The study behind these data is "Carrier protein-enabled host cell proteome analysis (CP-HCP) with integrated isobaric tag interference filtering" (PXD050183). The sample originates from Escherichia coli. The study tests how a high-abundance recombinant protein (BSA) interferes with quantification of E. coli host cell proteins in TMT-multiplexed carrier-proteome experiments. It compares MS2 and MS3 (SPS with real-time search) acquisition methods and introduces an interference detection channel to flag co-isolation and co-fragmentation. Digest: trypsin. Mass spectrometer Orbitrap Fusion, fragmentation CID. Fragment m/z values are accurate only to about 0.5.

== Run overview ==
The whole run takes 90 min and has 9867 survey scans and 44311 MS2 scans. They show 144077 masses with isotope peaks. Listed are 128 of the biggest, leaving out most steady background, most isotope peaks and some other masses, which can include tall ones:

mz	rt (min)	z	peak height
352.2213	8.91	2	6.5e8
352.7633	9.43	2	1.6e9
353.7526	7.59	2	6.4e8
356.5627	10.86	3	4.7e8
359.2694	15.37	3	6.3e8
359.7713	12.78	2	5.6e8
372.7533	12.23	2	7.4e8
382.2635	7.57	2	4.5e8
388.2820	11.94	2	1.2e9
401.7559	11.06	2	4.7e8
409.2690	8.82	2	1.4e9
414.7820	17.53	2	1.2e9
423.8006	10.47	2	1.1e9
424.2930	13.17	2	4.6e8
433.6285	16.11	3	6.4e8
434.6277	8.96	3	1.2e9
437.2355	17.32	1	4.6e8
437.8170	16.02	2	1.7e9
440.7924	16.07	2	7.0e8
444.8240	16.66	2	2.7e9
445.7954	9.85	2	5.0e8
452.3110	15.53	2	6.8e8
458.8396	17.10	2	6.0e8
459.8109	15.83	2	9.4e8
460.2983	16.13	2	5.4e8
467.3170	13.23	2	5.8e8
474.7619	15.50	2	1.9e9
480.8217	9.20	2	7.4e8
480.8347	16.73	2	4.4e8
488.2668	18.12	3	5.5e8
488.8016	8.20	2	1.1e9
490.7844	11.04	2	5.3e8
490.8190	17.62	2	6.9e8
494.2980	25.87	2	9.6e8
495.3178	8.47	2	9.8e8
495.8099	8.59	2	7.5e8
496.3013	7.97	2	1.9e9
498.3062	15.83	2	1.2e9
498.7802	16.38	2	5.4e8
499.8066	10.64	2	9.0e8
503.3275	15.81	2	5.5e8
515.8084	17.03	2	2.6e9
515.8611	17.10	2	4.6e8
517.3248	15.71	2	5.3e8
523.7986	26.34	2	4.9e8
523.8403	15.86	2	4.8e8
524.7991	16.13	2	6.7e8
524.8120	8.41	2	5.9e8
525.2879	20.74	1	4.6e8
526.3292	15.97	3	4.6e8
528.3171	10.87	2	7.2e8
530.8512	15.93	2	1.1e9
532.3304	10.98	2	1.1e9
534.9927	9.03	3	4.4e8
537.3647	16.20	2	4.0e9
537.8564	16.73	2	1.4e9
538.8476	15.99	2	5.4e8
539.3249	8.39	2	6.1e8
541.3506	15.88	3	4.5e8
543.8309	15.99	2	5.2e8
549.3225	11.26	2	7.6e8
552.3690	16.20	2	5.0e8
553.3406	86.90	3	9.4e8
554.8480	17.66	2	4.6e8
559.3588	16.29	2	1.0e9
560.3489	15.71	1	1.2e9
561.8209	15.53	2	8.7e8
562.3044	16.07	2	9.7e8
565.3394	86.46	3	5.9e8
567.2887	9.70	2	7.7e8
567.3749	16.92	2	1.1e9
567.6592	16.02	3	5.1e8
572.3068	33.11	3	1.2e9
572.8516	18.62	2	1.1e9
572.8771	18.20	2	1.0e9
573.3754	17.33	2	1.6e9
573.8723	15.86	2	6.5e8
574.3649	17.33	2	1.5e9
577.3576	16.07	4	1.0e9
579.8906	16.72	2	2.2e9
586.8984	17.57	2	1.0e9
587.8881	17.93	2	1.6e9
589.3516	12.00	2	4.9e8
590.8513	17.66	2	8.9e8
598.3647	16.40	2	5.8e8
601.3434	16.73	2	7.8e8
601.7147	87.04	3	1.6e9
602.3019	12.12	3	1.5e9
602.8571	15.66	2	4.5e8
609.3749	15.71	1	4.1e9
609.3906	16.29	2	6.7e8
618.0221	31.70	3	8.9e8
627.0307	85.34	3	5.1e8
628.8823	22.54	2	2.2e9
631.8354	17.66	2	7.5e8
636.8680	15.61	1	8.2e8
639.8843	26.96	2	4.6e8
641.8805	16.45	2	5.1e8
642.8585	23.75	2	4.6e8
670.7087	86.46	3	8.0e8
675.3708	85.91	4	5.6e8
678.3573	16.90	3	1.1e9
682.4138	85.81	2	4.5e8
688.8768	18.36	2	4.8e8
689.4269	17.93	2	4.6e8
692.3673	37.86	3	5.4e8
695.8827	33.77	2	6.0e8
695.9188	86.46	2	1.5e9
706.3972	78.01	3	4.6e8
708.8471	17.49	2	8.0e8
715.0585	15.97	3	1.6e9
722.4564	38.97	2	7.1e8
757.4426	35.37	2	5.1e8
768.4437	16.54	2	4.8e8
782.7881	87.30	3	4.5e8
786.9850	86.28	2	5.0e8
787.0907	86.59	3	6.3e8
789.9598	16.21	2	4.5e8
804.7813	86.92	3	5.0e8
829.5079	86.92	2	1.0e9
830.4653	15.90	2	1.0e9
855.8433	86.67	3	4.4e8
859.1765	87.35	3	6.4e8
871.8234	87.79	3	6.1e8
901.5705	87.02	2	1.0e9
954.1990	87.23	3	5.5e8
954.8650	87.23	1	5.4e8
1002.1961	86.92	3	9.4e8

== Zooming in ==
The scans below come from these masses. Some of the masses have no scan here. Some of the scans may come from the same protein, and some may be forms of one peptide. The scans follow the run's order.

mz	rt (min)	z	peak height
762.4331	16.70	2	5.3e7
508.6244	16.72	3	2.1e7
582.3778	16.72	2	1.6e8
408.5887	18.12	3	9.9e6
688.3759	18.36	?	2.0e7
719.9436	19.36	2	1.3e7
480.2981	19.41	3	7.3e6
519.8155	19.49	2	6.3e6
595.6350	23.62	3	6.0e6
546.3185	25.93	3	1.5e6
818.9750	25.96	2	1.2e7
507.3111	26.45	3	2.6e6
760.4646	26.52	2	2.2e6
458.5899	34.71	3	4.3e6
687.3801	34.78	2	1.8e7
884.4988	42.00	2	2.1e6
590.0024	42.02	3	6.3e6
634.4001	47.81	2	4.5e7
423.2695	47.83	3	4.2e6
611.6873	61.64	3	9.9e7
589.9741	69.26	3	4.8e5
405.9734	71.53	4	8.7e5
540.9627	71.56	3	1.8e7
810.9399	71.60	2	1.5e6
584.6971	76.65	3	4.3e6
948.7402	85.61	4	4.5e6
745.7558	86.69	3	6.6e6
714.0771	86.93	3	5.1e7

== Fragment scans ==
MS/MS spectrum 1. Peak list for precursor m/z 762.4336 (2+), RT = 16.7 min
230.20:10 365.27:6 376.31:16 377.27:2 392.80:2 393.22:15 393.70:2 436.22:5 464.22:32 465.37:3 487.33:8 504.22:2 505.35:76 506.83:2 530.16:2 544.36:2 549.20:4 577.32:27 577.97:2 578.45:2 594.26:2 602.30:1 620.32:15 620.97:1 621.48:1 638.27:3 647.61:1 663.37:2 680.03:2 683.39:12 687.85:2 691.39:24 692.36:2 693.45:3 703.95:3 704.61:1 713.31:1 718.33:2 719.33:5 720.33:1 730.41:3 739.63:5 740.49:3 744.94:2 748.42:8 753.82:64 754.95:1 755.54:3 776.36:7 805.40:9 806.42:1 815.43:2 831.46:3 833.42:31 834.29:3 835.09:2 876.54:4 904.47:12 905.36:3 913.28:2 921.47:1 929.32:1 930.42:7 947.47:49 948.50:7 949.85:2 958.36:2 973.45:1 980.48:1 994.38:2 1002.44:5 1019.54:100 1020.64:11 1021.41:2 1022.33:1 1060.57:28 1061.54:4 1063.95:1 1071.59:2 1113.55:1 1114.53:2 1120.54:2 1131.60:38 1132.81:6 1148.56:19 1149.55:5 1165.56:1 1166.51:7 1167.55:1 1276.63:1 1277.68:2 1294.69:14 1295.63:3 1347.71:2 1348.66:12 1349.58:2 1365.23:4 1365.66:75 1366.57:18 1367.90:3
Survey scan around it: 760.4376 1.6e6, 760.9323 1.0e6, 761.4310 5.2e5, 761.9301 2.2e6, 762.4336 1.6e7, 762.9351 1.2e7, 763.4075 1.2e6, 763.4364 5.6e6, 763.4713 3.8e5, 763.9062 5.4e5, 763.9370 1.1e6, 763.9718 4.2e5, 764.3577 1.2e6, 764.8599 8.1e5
Proposed peptide: [+229.1629]-YAINGGVDEK[+229.1629] (high)
Protein: Formate acetyltransferase 1 (pflB, P09373) (or a close relative)
Explained peaks: 1019.54 -> b8, 505.35 -> y2, 753.82 -> precursor-H2O^2, 947.47 -> y7, 1131.60 -> y9, 464.22 -> b2, 833.42 -> y6, 1060.57 -> y8, 577.32 -> b3, 691.39 -> b4, 1148.56 -> b9, 376.31 -> y1, 393.22 -> b1, 620.32 -> y3, 904.47 -> b7, 1020.64 -> b8 isotope, 805.40 -> b6, 487.33 -> y2-H2O, 748.42 -> b5, 948.50 -> y7 isotope, 776.36 -> y5, 930.42 -> y7-NH3, 365.27 -> a1, 1002.44 -> b8-NH3, 436.22 -> a2, 719.33 -> y4, 1149.55 -> b9 isotope, 876.54 -> a7, 1061.54 -> y8 isotope, 834.29 -> y6 isotope, 465.37 -> b2 isotope, 730.41 -> b5-H2O, 905.36 -> b7 isotope, 692.36 -> b4 isotope, 377.27 -> y1 isotope, 806.42 -> b6 isotope, 720.33 -> y4 isotope

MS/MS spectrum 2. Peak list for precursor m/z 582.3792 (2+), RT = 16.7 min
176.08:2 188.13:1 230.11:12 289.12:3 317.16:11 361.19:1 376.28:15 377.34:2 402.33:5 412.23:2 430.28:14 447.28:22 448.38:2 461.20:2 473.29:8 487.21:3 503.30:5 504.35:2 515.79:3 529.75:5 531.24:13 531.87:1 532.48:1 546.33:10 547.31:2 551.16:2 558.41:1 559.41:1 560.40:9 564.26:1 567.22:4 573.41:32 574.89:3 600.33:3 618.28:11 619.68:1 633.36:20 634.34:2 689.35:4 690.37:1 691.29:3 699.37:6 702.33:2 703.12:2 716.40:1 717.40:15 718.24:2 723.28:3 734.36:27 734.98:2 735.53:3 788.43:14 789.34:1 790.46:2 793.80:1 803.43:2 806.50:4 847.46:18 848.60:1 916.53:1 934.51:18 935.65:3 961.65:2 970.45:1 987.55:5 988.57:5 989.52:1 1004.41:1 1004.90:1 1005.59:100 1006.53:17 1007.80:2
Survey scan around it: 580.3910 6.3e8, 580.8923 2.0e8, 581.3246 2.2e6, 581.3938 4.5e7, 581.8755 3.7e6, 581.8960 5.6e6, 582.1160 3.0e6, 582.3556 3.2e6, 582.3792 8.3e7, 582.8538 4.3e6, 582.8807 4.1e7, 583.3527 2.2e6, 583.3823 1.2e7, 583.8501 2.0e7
Proposed peptide: [+229.1629]-SLTSVAK[+229.1629] (high)
Protein: Formate acetyltransferase 1 (pflB, P09373) (or a close relative)
Explained peaks: 573.41 -> precursor-H2O^2, 734.36 -> y5, 447.28 -> y2, 633.36 -> y4, 847.46 -> y6, 376.28 -> y1, 717.40 -> b5, 788.43 -> b6, 430.28 -> b2, 531.24 -> b3, 618.28 -> b4, 317.16 -> b1, 546.33 -> y3, 699.37 -> b5-H2O, 503.30 -> a3, 402.33 -> a2, 689.35 -> a5, 600.33 -> b4-H2O, 289.12 -> a1, 634.34 -> y4 isotope, 448.38 -> y2 isotope, 412.23 -> b2-H2O, 547.31 -> y3 isotope, 718.24 -> b5 isotope, 377.34 -> y1 isotope, 789.34 -> b6 isotope, 848.60 -> y6 isotope

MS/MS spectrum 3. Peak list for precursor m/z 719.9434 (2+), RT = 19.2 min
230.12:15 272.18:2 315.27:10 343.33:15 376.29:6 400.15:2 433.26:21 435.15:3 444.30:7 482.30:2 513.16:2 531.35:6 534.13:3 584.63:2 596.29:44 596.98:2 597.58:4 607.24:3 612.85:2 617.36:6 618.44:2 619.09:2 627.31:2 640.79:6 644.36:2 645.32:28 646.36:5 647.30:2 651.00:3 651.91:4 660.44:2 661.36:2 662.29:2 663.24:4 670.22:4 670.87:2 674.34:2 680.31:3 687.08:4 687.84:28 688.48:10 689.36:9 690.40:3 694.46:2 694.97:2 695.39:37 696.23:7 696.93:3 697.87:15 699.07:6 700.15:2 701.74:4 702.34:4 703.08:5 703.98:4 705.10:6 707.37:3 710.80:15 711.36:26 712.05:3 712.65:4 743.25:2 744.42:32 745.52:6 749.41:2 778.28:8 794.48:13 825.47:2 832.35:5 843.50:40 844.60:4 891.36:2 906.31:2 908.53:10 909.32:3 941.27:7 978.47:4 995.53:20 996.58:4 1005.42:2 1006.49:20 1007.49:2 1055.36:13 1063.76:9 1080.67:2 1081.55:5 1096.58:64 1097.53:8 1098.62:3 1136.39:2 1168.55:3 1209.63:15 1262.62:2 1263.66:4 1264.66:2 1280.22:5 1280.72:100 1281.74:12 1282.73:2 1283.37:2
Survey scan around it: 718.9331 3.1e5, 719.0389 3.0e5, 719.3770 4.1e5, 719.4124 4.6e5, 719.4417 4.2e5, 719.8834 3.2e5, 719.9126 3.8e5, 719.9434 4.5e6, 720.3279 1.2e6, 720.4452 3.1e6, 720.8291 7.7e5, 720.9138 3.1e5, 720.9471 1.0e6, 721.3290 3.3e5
Proposed peptide: [+229.1629]-ITSNVVYGK[+229.1629] (high)
Protein: Formate acetyltransferase 1 (pflB, P09373)
Explained peaks: 1096.58 -> y8, 596.29 -> y3, 843.50 -> b6, 695.39 -> y4, 744.42 -> b5, 645.32 -> b4, 433.26 -> y2, 1006.49 -> b7, 995.53 -> y7, 343.33 -> b1, 710.80 -> precursor-H2O^2, 794.48 -> y5, 315.27 -> a1, 908.53 -> y6, 1063.76 -> b8, 1097.53 -> y8 isotope, 444.30 -> b2, 696.23 -> y4 isotope, 531.35 -> b3, 617.36 -> a4, 376.29 -> y1, 745.52 -> b5 isotope, 646.36 -> b4 isotope, 996.58 -> y7 isotope, 844.60 -> b6 isotope, 627.31 -> b4-H2O, 1007.49 -> b7 isotope, 825.47 -> b6-H2O

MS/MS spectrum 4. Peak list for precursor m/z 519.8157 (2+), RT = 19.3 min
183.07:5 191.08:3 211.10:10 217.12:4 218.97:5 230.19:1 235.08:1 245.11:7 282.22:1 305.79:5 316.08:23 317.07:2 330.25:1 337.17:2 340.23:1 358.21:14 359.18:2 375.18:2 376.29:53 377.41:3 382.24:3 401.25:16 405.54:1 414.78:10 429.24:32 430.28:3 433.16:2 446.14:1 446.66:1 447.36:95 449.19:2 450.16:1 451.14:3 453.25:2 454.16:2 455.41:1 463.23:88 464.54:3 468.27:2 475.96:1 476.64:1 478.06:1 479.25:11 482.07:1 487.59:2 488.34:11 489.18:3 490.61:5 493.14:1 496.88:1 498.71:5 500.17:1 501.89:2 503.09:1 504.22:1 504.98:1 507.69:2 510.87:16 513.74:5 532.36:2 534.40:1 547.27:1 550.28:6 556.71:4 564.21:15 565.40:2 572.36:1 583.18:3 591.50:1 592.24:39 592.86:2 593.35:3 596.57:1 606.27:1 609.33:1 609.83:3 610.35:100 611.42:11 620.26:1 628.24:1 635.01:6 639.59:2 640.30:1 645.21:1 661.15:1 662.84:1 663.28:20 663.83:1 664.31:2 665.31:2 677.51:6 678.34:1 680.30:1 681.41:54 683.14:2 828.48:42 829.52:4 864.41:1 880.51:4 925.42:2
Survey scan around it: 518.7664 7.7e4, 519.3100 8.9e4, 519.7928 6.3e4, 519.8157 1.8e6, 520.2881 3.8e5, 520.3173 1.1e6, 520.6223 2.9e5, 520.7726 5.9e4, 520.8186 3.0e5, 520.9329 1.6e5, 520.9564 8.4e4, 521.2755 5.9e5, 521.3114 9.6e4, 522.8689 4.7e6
Proposed peptide: LPFAYAK[+229.1629] (high)
Protein: Formate acetyltransferase 1 (pflB, P09373)
Explained peaks: 610.35 -> y3, 447.36 -> y2, 463.23 -> y6^2, 681.41 -> y4, 376.29 -> y1, 828.48 -> y5, 592.24 -> b5, 429.24 -> b4, 663.28 -> b6, 401.25 -> a4, 510.87 -> precursor-H2O^2, 564.21 -> a5, 358.21 -> b3, 611.42 -> y3 isotope, 414.78 -> y5^2, 211.10 -> b2, 183.07 -> a2, 829.52 -> y5 isotope, 377.41 -> y1 isotope, 359.18 -> b3 isotope

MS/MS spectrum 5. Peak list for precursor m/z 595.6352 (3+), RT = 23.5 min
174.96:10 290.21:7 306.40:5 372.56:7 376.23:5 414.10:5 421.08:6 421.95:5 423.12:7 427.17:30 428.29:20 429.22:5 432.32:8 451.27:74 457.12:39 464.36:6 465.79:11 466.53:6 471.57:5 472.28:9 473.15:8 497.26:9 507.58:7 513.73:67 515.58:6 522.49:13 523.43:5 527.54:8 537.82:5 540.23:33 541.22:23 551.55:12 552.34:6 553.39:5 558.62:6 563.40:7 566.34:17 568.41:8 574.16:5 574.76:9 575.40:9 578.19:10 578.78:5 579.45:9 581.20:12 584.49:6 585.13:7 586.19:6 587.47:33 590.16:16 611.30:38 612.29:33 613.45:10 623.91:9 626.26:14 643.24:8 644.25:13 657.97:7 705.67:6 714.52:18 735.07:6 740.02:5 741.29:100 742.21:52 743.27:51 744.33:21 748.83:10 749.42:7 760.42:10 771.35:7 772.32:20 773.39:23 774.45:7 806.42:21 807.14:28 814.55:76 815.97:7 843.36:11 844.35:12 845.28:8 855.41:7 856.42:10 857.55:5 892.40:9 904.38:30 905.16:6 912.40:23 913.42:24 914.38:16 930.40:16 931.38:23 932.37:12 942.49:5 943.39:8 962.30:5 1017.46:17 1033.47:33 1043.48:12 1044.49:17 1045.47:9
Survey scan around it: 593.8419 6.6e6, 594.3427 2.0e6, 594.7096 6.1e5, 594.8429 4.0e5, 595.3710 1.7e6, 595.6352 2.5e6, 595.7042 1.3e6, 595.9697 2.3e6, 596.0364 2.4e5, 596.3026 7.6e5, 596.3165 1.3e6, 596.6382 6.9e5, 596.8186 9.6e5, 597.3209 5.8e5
Proposed peptide: [+229.1629]-YSYEASLMALHDR (high)
Protein: Formate acetyltransferase 1 (pflB, P09373) (or a close relative)
Explained peaks: 611.30 -> y5, 540.23 -> y4, 587.47 -> b8^2, 427.17 -> y3, 912.40 -> b6-H2O, 772.32 -> b4, 930.40 -> b6, 522.49 -> b7^2, 1043.48 -> b7, 465.79 -> b6^2, 843.36 -> b5, 174.96 -> y1, 748.83 -> b11^2, 643.24 -> b3, 290.21 -> y2, 855.41 -> y7, 942.49 -> y8

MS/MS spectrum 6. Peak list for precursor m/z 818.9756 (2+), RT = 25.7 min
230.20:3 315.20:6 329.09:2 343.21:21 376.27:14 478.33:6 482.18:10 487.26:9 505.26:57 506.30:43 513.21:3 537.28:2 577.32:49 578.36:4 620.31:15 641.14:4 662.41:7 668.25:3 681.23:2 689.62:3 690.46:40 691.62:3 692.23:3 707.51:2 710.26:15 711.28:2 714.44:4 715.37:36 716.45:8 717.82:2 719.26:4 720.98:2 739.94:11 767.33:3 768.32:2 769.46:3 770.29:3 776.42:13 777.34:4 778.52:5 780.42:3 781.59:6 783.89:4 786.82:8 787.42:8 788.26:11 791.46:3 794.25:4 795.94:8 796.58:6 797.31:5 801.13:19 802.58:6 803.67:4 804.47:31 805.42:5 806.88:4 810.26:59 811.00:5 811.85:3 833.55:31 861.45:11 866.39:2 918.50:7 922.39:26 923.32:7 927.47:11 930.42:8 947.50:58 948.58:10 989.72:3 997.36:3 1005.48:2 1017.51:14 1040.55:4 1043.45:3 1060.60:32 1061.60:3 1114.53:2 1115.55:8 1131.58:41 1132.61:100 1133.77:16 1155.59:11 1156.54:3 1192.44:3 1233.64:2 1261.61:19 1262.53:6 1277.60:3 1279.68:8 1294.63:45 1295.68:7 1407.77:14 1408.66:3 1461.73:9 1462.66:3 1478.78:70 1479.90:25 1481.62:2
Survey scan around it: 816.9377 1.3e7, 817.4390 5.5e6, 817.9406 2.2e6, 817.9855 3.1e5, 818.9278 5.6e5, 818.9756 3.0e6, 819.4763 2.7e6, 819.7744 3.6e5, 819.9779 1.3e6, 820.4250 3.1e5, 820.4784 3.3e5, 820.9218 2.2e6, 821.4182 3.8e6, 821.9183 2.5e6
Compared with scan 1, this peptide measures about 113.08 Da heavier. Recurring here: scan 1's y2, y3, y4, y5, y6, y7, y8 and y9. Moved by the same mass: that scan's b2 to 577.32 (b3 here), b3 to 690.46 (b4 here), b4 to 804.47 (b5 here), b5 to 861.45 (b6 here), b6 to 918.50 (b7 here).
Proposed peptide: [+229.1629]-LYAINGGVDEK[+229.1629] (high)
Protein: Formate acetyltransferase 1 (pflB, P09373) (or a close relative)
Explained peaks: 1132.61 -> b9, 810.26 -> precursor-H2O^2, 947.50 -> y7, 505.26 -> y2, 577.32 -> b3, 1294.63 -> y10, 1131.58 -> y9, 690.46 -> b4, 1060.60 -> y8, 833.55 -> y6, 804.47 -> b5, 343.21 -> b1, 1261.61 -> b10, 1133.77 -> b9 isotope, 620.31 -> y3, 1017.51 -> b8, 376.27 -> y1, 776.42 -> y5, 861.45 -> b6, 948.58 -> y7 isotope, 487.26 -> y2-H2O, 1115.55 -> b9-NH3, 787.42 -> b5-NH3, 930.42 -> y7-NH3, 918.50 -> b7, 662.41 -> a4, 1295.68 -> y10 isotope, 315.20 -> a1, 1262.53 -> b10 isotope, 478.33 -> a2, 805.42 -> b5 isotope, 777.34 -> y5 isotope, 719.26 -> y4, 578.36 -> b3 isotope, 1277.60 -> y10-NH3, 691.62 -> b4 isotope, 1043.45 -> y8-NH3, 1061.60 -> y8 isotope, 1233.64 -> a10

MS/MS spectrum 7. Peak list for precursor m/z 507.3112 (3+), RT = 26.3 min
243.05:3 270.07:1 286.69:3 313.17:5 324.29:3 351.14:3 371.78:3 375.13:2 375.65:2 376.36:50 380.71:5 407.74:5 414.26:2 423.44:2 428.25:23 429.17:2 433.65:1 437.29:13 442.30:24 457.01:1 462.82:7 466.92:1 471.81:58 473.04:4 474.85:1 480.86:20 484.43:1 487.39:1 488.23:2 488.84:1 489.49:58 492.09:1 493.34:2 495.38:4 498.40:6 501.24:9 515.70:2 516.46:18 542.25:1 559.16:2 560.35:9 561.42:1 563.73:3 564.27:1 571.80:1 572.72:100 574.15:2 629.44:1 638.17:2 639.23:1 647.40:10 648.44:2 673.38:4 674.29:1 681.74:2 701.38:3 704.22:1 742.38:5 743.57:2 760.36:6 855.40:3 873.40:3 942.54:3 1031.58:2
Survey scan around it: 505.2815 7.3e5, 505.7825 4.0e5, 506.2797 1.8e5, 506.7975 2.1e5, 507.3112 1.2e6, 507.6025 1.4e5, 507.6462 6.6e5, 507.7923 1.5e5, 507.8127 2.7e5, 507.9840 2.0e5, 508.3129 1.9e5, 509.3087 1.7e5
Proposed peptide: [+229.1629]-SVAADSLSAIK[+229.1629] (high)
Protein: Formate acetyltransferase 1 (pflB, P09373)
Explained peaks: 572.72 -> b10^2, 489.49 -> y2, 471.81 -> b8-H2O^2, 376.36 -> y1, 428.25 -> b7-H2O^2, 480.86 -> b8^2, 516.46 -> b9^2, 437.29 -> b7^2, 647.40 -> y4, 560.35 -> y3, 501.24 -> precursor-H2O^3, 760.36 -> b6, 673.38 -> b5, 873.40 -> b7, 942.54 -> b8-H2O, 324.29 -> y4^2, 855.40 -> b7-H2O, 1031.58 -> b9, 648.44 -> y4 isotope, 561.42 -> y3 isotope, 674.29 -> b5 isotope

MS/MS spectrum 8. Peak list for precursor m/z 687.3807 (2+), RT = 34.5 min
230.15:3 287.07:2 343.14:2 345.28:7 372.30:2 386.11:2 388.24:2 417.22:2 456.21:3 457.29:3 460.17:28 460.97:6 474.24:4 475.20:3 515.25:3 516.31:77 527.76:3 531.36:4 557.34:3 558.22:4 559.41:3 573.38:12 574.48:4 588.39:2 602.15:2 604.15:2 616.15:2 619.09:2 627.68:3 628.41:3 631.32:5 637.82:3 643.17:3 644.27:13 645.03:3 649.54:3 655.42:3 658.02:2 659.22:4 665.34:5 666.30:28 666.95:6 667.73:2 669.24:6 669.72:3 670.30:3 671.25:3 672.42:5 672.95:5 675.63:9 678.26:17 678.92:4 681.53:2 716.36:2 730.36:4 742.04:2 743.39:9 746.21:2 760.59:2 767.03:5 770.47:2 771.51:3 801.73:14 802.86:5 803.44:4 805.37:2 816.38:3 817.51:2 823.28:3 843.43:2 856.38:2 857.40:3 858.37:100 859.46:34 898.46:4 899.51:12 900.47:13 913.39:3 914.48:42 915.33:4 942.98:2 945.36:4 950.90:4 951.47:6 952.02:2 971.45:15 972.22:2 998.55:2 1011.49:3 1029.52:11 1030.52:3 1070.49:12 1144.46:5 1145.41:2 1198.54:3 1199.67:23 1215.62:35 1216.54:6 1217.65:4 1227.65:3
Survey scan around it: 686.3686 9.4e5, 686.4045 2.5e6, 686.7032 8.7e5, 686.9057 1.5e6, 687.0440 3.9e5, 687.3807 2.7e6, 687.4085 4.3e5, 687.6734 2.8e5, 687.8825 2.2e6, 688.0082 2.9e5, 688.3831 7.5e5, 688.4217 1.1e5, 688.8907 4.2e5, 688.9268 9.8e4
Proposed peptide: [+229.1629]-DDLAVDLVER (high)
Protein: Formate acetyltransferase 1 (pflB, P09373)
Explained peaks: 858.37 -> b6, 516.31 -> y4, 914.48 -> y8, 859.46 -> b6 isotope, 460.17 -> b2, 1199.67 -> b9, 678.26 -> precursor-H2O^2, 971.45 -> b7, 644.27 -> b4, 1070.49 -> b8, 573.38 -> b3, 1029.52 -> y9, 743.39 -> b5, 345.28 -> b1, 631.32 -> y5, 574.48 -> b3 isotope, 915.33 -> y8 isotope, 730.36 -> y6, 1030.52 -> y9 isotope, 1011.49 -> y9-H2O, 287.07 -> y2-NH3

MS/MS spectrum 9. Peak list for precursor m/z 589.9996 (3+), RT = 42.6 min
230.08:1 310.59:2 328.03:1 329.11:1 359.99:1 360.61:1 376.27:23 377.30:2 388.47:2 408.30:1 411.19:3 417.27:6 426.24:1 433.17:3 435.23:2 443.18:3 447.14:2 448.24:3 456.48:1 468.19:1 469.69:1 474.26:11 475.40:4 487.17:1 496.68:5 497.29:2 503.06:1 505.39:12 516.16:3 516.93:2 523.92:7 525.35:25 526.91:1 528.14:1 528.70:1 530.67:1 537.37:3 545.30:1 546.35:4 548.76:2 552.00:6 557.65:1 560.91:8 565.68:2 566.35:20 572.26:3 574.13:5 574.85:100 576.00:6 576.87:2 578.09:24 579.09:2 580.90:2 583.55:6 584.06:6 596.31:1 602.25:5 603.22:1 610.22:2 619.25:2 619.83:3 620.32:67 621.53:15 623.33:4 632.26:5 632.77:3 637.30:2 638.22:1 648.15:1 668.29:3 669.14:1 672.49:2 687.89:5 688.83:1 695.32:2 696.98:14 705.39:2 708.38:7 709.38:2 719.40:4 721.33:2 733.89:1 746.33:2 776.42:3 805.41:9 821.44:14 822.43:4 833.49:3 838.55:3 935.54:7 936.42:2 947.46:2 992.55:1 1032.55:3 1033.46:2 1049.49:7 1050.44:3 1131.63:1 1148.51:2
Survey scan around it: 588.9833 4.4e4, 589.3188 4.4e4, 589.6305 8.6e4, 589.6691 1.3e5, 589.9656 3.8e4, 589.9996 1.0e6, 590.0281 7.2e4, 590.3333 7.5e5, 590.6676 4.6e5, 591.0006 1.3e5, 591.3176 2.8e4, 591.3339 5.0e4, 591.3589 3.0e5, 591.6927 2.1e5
Against scan 6, this peptide measures about 131.04 Da heavier. Recurring here: that scan's y1, y2, y3, y4, y5 and y6. Shifted by that mass: scan 6's b3 to 708.38 (b4 here), b4 to 821.44 (b5 here), b5 to 935.54 (b6 here), b7 to 1049.49 (b8 here).
Proposed peptide: [+229.1629]-MLYAINGGVDEK[+229.1629] (high)
Protein: Formate acetyltransferase 1 (pflB, P09373)
Explained peaks: 574.85 -> b9^2, 620.32 -> y3, 525.35 -> b8^2, 376.27 -> y1, 566.35 -> y9^2, 696.98 -> b11^2, 821.44 -> b5, 505.39 -> y2, 474.26 -> b2 or y7^2, 1049.49 -> b8, 935.54 -> b6, 708.38 -> b4, 417.27 -> y6^2, 822.43 -> b5 isotope, 719.40 -> y4, 623.33 -> b10-H2O^2, 833.49 -> y6, 1050.44 -> b8 isotope, 776.42 -> y5, 1032.55 -> b8-NH3, 637.30 -> b3, 936.42 -> b6 isotope, 709.38 -> b4 isotope, 377.30 -> y1 isotope, 1033.46 -> b8-NH3 isotope, 638.22 -> b3 isotope

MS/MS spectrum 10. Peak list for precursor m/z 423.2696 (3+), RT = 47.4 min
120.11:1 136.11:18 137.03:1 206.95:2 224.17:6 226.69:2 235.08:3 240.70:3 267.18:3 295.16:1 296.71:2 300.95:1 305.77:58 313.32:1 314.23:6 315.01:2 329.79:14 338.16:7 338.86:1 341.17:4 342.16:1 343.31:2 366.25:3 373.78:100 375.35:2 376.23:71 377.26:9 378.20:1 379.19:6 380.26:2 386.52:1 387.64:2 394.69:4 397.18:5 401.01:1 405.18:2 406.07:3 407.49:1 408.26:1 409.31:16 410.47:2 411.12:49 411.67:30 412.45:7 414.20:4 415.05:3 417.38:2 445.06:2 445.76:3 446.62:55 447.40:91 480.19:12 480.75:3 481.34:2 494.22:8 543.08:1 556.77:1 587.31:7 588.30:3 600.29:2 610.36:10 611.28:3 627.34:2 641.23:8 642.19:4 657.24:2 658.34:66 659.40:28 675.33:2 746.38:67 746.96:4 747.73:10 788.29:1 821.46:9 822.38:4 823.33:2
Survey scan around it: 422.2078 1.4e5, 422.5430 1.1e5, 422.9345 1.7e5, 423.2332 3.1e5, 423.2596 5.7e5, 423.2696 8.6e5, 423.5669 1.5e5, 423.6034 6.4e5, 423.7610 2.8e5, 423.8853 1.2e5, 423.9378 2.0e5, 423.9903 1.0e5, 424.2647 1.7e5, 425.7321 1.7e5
Compared with scan 4, the neutral mass is about 229.17 Da heavier. Recurring here: that scan's y1, y2 and y3. Moved by the same mass: scan 4's b3 to 587.31, b4 to 658.34, b5 to 821.46.
Proposed peptide: [+229.1629]-LPFAYAK[+229.1629] (high)
Protein: Formate acetyltransferase 1 (pflB, P09373)
Explained peaks: 447.40 -> y2, 376.23 -> y1, 658.34 -> b4, 305.77 -> y3^2, 446.62 -> b6^2, 411.12 -> b5^2, 659.40 -> b4 isotope, 136.11 -> imm Y, 329.79 -> b4^2, 610.36 -> y3, 377.26 -> y1 isotope, 821.46 -> b5, 587.31 -> b3, 224.17 -> y2^2, 341.17 -> y4^2, 822.38 -> b5 isotope, 611.28 -> y3 isotope, 588.30 -> b3 isotope, 343.31 -> b1

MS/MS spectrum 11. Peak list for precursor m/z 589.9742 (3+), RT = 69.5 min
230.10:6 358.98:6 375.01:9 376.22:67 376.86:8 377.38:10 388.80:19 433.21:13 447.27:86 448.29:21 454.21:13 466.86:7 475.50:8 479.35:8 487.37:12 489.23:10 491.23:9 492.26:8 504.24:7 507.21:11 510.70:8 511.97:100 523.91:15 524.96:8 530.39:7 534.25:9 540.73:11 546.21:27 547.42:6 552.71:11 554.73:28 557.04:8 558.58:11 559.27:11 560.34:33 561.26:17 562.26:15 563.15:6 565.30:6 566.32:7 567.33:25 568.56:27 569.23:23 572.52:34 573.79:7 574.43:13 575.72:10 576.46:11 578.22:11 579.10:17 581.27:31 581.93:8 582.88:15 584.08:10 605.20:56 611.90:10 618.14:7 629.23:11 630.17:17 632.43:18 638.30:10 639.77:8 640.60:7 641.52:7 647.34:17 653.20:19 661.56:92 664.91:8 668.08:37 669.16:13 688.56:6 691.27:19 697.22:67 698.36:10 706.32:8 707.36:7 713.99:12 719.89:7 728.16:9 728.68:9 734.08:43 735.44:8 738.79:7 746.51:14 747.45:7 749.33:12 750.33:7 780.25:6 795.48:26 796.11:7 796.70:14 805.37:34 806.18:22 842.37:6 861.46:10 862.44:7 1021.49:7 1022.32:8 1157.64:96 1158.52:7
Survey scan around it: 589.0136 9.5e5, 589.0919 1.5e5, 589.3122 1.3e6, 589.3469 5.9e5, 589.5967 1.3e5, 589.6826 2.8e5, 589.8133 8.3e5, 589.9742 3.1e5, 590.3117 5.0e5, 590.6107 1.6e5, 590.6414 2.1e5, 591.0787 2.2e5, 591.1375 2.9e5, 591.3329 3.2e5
Proposed peptide: [+229.1629]-M[+15.9949]DHFMDWLAK[+229.1629] (high)
Protein: Formate acetyltransferase 1 (pflB, P09373)
Explained peaks: 511.97 -> b6^2, 661.56 -> b8^2, 447.27 -> y2, 697.22 -> b9^2, 376.22 -> y1, 605.20 -> b7^2, 560.34 -> y3, 448.29 -> y2 isotope, 388.80 -> b4^2, 561.26 -> y3 isotope, 746.51 -> y4, 454.21 -> b5^2, 629.23 -> b3, 861.46 -> y5, 1022.32 -> b6, 747.45 -> y4 isotope, 862.44 -> y5 isotope

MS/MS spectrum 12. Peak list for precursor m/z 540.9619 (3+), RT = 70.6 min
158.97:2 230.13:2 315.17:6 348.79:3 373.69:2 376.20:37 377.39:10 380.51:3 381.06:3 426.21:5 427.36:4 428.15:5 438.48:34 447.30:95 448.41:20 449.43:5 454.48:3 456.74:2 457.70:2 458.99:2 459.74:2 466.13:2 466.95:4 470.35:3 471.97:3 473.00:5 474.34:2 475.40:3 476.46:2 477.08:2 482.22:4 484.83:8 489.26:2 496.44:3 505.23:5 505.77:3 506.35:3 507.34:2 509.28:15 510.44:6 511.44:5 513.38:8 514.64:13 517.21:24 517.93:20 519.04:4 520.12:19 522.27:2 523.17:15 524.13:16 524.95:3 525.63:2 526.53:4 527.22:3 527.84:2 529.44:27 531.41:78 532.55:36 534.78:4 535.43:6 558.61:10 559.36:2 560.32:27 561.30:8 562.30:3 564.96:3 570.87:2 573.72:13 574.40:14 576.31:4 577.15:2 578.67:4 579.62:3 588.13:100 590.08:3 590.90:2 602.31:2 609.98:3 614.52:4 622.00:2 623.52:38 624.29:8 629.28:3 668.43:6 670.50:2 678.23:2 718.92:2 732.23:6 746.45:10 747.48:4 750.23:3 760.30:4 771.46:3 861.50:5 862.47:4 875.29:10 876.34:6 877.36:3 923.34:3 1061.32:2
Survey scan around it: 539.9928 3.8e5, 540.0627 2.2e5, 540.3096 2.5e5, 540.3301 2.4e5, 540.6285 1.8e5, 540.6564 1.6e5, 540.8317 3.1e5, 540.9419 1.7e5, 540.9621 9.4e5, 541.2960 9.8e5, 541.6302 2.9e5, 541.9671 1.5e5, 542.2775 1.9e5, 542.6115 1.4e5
Compared with scan 11, this peptide measures about 147.04 Da lighter. Shared peaks include that scan's y1, y2, y3, y4 and y5. Moved by the same mass, divided by the ion's charge: that scan's b3 to 482.22 (b2 here), b6 to 875.29 (b5 here), b6^2 to 438.48 (b5^2 here), b7^2 to 531.41 (b6^2 here), b8^2 to 588.13 (b7^2 here).
Proposed peptide: [+229.1629]-DHFMDWLAK[+229.1629] (high)
Protein: Formate acetyltransferase 1 (pflB, P09373)
Explained peaks: 588.13 -> b7^2, 447.30 -> y2, 531.41 -> b6^2, 623.52 -> b8^2, 376.20 -> y1, 438.48 -> b5^2, 560.32 -> y3, 448.41 -> y2 isotope, 746.45 -> y4, 377.39 -> y1 isotope, 875.29 -> b5, 561.30 -> y3 isotope, 876.34 -> b5 isotope, 861.50 -> y5, 482.22 -> b2, 747.48 -> y4 isotope, 760.30 -> b4, 629.28 -> b3, 158.97 -> imm W, 373.69 -> y4^2, 1061.32 -> b6

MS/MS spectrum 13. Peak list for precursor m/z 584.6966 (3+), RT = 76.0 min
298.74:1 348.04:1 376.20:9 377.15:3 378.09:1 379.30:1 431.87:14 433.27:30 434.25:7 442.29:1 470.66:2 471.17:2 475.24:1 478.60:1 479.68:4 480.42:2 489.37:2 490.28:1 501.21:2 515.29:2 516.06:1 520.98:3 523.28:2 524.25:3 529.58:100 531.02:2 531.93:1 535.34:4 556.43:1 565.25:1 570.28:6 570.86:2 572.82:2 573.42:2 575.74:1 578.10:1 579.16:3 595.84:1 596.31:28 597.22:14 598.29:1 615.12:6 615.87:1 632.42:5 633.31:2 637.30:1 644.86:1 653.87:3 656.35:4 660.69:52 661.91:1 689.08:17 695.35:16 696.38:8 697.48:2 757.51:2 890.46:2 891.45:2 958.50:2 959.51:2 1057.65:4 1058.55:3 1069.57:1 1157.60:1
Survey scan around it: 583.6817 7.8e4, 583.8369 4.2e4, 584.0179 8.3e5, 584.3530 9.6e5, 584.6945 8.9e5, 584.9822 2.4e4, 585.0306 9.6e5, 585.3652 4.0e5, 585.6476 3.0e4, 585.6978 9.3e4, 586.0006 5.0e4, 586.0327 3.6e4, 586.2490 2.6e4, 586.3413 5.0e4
Compared with scan 3, this peptide measures about 313.20 Da heavier. The peaks in common include scan 3's y1, y2, y3 and y4. Shifted by that mass: that scan's b1 to 656.35 (b4 here), b4 to 958.50 (b7 here), b5 to 1057.65 (b8 here).
Proposed peptide: [+229.1629]-VLTITSNVVYGK[+229.1629] (high)
Protein: Formate acetyltransferase 1 (pflB, P09373)
Explained peaks: 529.58 -> b8^2, 660.69 -> b10^2, 433.27 -> y2, 596.31 -> y3, 689.08 -> b11^2, 695.35 -> y4, 597.22 -> y3 isotope, 376.20 -> y1, 696.38 -> y4 isotope, 434.25 -> y2 isotope, 1057.65 -> b8, 479.68 -> b7^2, 656.35 -> b4, 1058.55 -> b8 isotope, 377.15 -> y1 isotope, 958.50 -> b7

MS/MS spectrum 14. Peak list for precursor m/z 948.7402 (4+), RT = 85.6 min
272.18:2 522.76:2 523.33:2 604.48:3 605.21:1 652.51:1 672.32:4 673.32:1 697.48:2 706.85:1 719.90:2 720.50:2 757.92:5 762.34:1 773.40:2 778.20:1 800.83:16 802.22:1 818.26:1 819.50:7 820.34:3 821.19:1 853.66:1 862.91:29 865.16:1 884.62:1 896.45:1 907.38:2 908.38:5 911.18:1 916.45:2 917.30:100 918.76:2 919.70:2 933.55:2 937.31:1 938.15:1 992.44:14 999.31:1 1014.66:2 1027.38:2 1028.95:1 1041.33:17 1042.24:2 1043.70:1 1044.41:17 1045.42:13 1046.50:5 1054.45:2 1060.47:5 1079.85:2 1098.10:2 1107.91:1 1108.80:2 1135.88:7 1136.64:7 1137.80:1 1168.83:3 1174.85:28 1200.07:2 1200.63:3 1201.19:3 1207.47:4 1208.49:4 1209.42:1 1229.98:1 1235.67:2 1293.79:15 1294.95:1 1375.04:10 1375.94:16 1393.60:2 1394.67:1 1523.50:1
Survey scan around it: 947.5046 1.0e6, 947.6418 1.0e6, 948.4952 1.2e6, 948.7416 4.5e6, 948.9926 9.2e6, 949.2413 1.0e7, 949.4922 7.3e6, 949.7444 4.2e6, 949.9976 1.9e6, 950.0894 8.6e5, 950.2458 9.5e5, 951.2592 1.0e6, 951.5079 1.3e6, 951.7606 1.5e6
Proposed peptide: [+229.1629]-VK[+229.1629]PIRDEDGLAIDFEIEGEYPQFGNNDPR (fairly high)
Protein: Formate acetyltransferase 1 (pflB, P09373)
Explained peaks: 917.30 -> b20^3, 862.91 -> b19^3, 1041.33 -> b23^3, 1044.41 -> y9, 800.83 -> b17^3, 1045.42 -> y9 isotope, 1375.04 -> b20^2, 819.50 -> y7, 1207.47 -> y10, 672.32 -> y6, 1208.49 -> y10 isotope, 820.34 -> y7 isotope, 604.48 -> y10^2, 1200.07 -> b17^2, 1393.60 -> y12, 719.90 -> b15^3, 673.32 -> y6 isotope, 1394.67 -> y12 isotope

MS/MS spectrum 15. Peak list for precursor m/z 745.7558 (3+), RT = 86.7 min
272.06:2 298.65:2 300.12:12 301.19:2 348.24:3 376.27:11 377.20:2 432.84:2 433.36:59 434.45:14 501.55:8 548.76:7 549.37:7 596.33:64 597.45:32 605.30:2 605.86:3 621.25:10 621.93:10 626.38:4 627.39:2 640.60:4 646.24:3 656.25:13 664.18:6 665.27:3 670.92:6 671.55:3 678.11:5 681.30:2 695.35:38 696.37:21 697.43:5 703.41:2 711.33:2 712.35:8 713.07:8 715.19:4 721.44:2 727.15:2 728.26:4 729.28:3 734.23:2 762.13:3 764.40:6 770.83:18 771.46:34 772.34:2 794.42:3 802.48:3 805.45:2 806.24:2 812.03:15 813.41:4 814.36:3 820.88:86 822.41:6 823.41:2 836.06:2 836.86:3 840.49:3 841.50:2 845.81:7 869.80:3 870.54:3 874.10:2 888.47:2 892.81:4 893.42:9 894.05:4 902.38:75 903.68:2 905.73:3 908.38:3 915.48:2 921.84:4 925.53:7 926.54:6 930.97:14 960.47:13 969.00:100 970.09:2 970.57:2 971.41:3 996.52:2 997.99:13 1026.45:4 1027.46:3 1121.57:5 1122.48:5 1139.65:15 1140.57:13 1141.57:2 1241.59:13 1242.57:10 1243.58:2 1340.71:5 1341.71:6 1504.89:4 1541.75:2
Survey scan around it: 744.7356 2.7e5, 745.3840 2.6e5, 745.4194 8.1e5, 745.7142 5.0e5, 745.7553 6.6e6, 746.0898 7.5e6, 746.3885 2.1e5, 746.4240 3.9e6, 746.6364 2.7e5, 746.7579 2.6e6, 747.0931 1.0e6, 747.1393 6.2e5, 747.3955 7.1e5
Against scan 13, the neutral mass is about 483.18 Da heavier. Shared peaks include scan 13's y1, y2, y3 and y4. Shifted by that mass, divided by the ion's charge: scan 13's b4 to 1139.65 (b11 here), b7^2 to 721.44 (b14^2 here), b8^2 to 770.83 (b15^2 here), b10^2 to 902.38 (b17^2 here), b11^2 to 930.97 (b18^2 here).
Proposed peptide: DAIPTQSVLTITSNVVYGK[+229.1629] (high)
Protein: Formate acetyltransferase 1 (pflB, P09373)
Explained peaks: 969.00 -> y16^2, 820.88 -> b16^2, 902.38 -> b17^2, 596.33 -> y3, 433.36 -> y2, 695.35 -> y4, 597.45 -> y3 isotope, 696.37 -> y4 isotope, 770.83 -> b15^2, 1139.65 -> b11, 930.97 -> b18^2, 434.45 -> y2 isotope, 1140.57 -> b11 isotope, 656.25 -> y10^2, 300.12 -> b3, 376.27 -> y1, 621.25 -> b12^2, 893.42 -> b17-H2O^2 or b17-NH3^2, 712.35 -> y11^2 or b14-H2O^2, 925.53 -> b9, 548.76 -> y8^2, 1121.57 -> b11-H2O, 1122.48 -> b11-H2O isotope, 626.38 -> b6, 1026.45 -> b10, 1504.89 -> y12-H2O, 1027.46 -> b10 isotope, 605.30 -> y9^2, 721.44 -> b14^2, 272.06 -> a3, 805.45 -> y13^2, 627.39 -> b6 isotope, 377.20 -> y1 isotope

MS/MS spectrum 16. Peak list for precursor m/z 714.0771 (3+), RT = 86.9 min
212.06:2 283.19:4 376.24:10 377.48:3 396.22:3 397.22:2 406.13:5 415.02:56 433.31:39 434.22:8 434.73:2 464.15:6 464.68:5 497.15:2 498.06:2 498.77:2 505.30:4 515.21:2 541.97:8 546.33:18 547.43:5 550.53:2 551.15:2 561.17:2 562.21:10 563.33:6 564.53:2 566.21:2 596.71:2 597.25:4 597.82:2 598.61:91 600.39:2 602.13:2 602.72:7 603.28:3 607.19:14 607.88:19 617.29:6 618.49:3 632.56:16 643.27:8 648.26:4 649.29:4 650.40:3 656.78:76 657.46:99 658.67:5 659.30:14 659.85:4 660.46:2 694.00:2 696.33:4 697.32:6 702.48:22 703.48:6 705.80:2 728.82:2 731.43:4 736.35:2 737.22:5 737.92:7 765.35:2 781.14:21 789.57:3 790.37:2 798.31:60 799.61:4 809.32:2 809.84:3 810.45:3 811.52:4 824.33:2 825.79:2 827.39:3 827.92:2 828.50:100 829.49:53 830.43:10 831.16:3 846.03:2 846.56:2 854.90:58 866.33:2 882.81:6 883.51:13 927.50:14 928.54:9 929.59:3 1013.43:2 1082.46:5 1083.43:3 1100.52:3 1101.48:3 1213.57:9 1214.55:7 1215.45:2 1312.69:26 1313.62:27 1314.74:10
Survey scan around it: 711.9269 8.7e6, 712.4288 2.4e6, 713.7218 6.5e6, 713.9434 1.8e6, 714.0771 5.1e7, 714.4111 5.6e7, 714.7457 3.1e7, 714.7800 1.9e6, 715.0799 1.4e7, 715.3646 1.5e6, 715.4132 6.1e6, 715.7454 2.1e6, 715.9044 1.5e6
Proposed peptide: [+229.1629]-DGISYTFSIVPNALGK[+229.1629] (high)
Protein: Formate acetyltransferase 1 (pflB, P09373)
Explained peaks: 828.50 -> y6, 598.61 -> b9-H2O^2, 656.78 -> b10^2, 798.31 -> b13^2, 854.90 -> b14^2, 415.02 -> y6^2, 829.49 -> y6 isotope, 433.31 -> y2, 1313.62 -> b10 isotope, 1312.69 -> b10, 546.33 -> y3, 927.50 -> y7, 607.19 -> b9^2, 376.24 -> y1, 928.54 -> y7 isotope, 1213.57 -> b9, 434.22 -> y2 isotope, 541.97 -> b8-H2O^2, 1214.55 -> b9 isotope, 547.43 -> y3 isotope, 731.43 -> y5, 810.45 -> y6-H2O, 1100.52 -> b8, 1101.48 -> b8 isotope, 1013.43 -> b7, 515.21 -> b3, 765.35 -> b5, 600.39 -> y4-NH3

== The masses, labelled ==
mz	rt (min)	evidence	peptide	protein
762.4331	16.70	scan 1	[+229.1629]-YAINGGVDEK[+229.1629]	pflB (or a close relative)
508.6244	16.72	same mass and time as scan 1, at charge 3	[+229.1629]-YAINGGVDEK[+229.1629]	pflB (or a close relative)
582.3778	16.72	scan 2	[+229.1629]-SLTSVAK[+229.1629]	pflB (or a close relative)
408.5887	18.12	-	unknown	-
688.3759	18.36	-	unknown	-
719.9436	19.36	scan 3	[+229.1629]-ITSNVVYGK[+229.1629]	pflB
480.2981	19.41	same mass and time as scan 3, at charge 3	[+229.1629]-ITSNVVYGK[+229.1629]	pflB
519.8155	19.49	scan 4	LPFAYAK[+229.1629]	pflB
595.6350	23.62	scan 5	[+229.1629]-YSYEASLMALHDR	pflB (or a close relative)
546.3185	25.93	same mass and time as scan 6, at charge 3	[+229.1629]-LYAINGGVDEK[+229.1629]	pflB (or a close relative)
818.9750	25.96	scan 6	[+229.1629]-LYAINGGVDEK[+229.1629]	pflB (or a close relative)
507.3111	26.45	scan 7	[+229.1629]-SVAADSLSAIK[+229.1629]	pflB
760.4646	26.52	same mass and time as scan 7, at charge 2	[+229.1629]-SVAADSLSAIK[+229.1629]	pflB
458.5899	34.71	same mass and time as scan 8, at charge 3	[+229.1629]-DDLAVDLVER	pflB
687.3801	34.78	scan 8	[+229.1629]-DDLAVDLVER	pflB
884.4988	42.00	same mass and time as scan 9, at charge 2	[+229.1629]-MLYAINGGVDEK[+229.1629]	pflB
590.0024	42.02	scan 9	[+229.1629]-MLYAINGGVDEK[+229.1629]	pflB
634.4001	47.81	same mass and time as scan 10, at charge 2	[+229.1629]-LPFAYAK[+229.1629]	pflB
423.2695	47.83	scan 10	[+229.1629]-LPFAYAK[+229.1629]	pflB
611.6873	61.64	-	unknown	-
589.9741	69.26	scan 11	[+229.1629]-M[+15.9949]DHFMDWLAK[+229.1629]	pflB
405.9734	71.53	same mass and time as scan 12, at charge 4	[+229.1629]-DHFMDWLAK[+229.1629]	pflB
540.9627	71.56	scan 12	[+229.1629]-DHFMDWLAK[+229.1629]	pflB
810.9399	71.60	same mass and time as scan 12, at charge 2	[+229.1629]-DHFMDWLAK[+229.1629]	pflB
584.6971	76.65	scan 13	[+229.1629]-VLTITSNVVYGK[+229.1629]	pflB
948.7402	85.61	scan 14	[+229.1629]-VK[+229.1629]PIRDEDGLAIDFEIEGEYPQFGNNDPR	pflB
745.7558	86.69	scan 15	DAIPTQSVLTITSNVVYGK[+229.1629]	pflB
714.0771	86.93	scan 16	[+229.1629]-DGISYTFSIVPNALGK[+229.1629]	pflB

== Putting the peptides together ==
- Scans 1, 2, 3, 4, 5, 6, 7, 8, 9, 10, 11, 12, 13, 14, 15 and 16: 15 peptides of Formate acetyltransferase 1 (pflB, P09373). These scans cover residues 443-454, 480-489, 505-517, 531-541, 545-573, 575-584, 597-615 and 648-677 of its 760 residues. 4 of the peptides could also come from a close relative.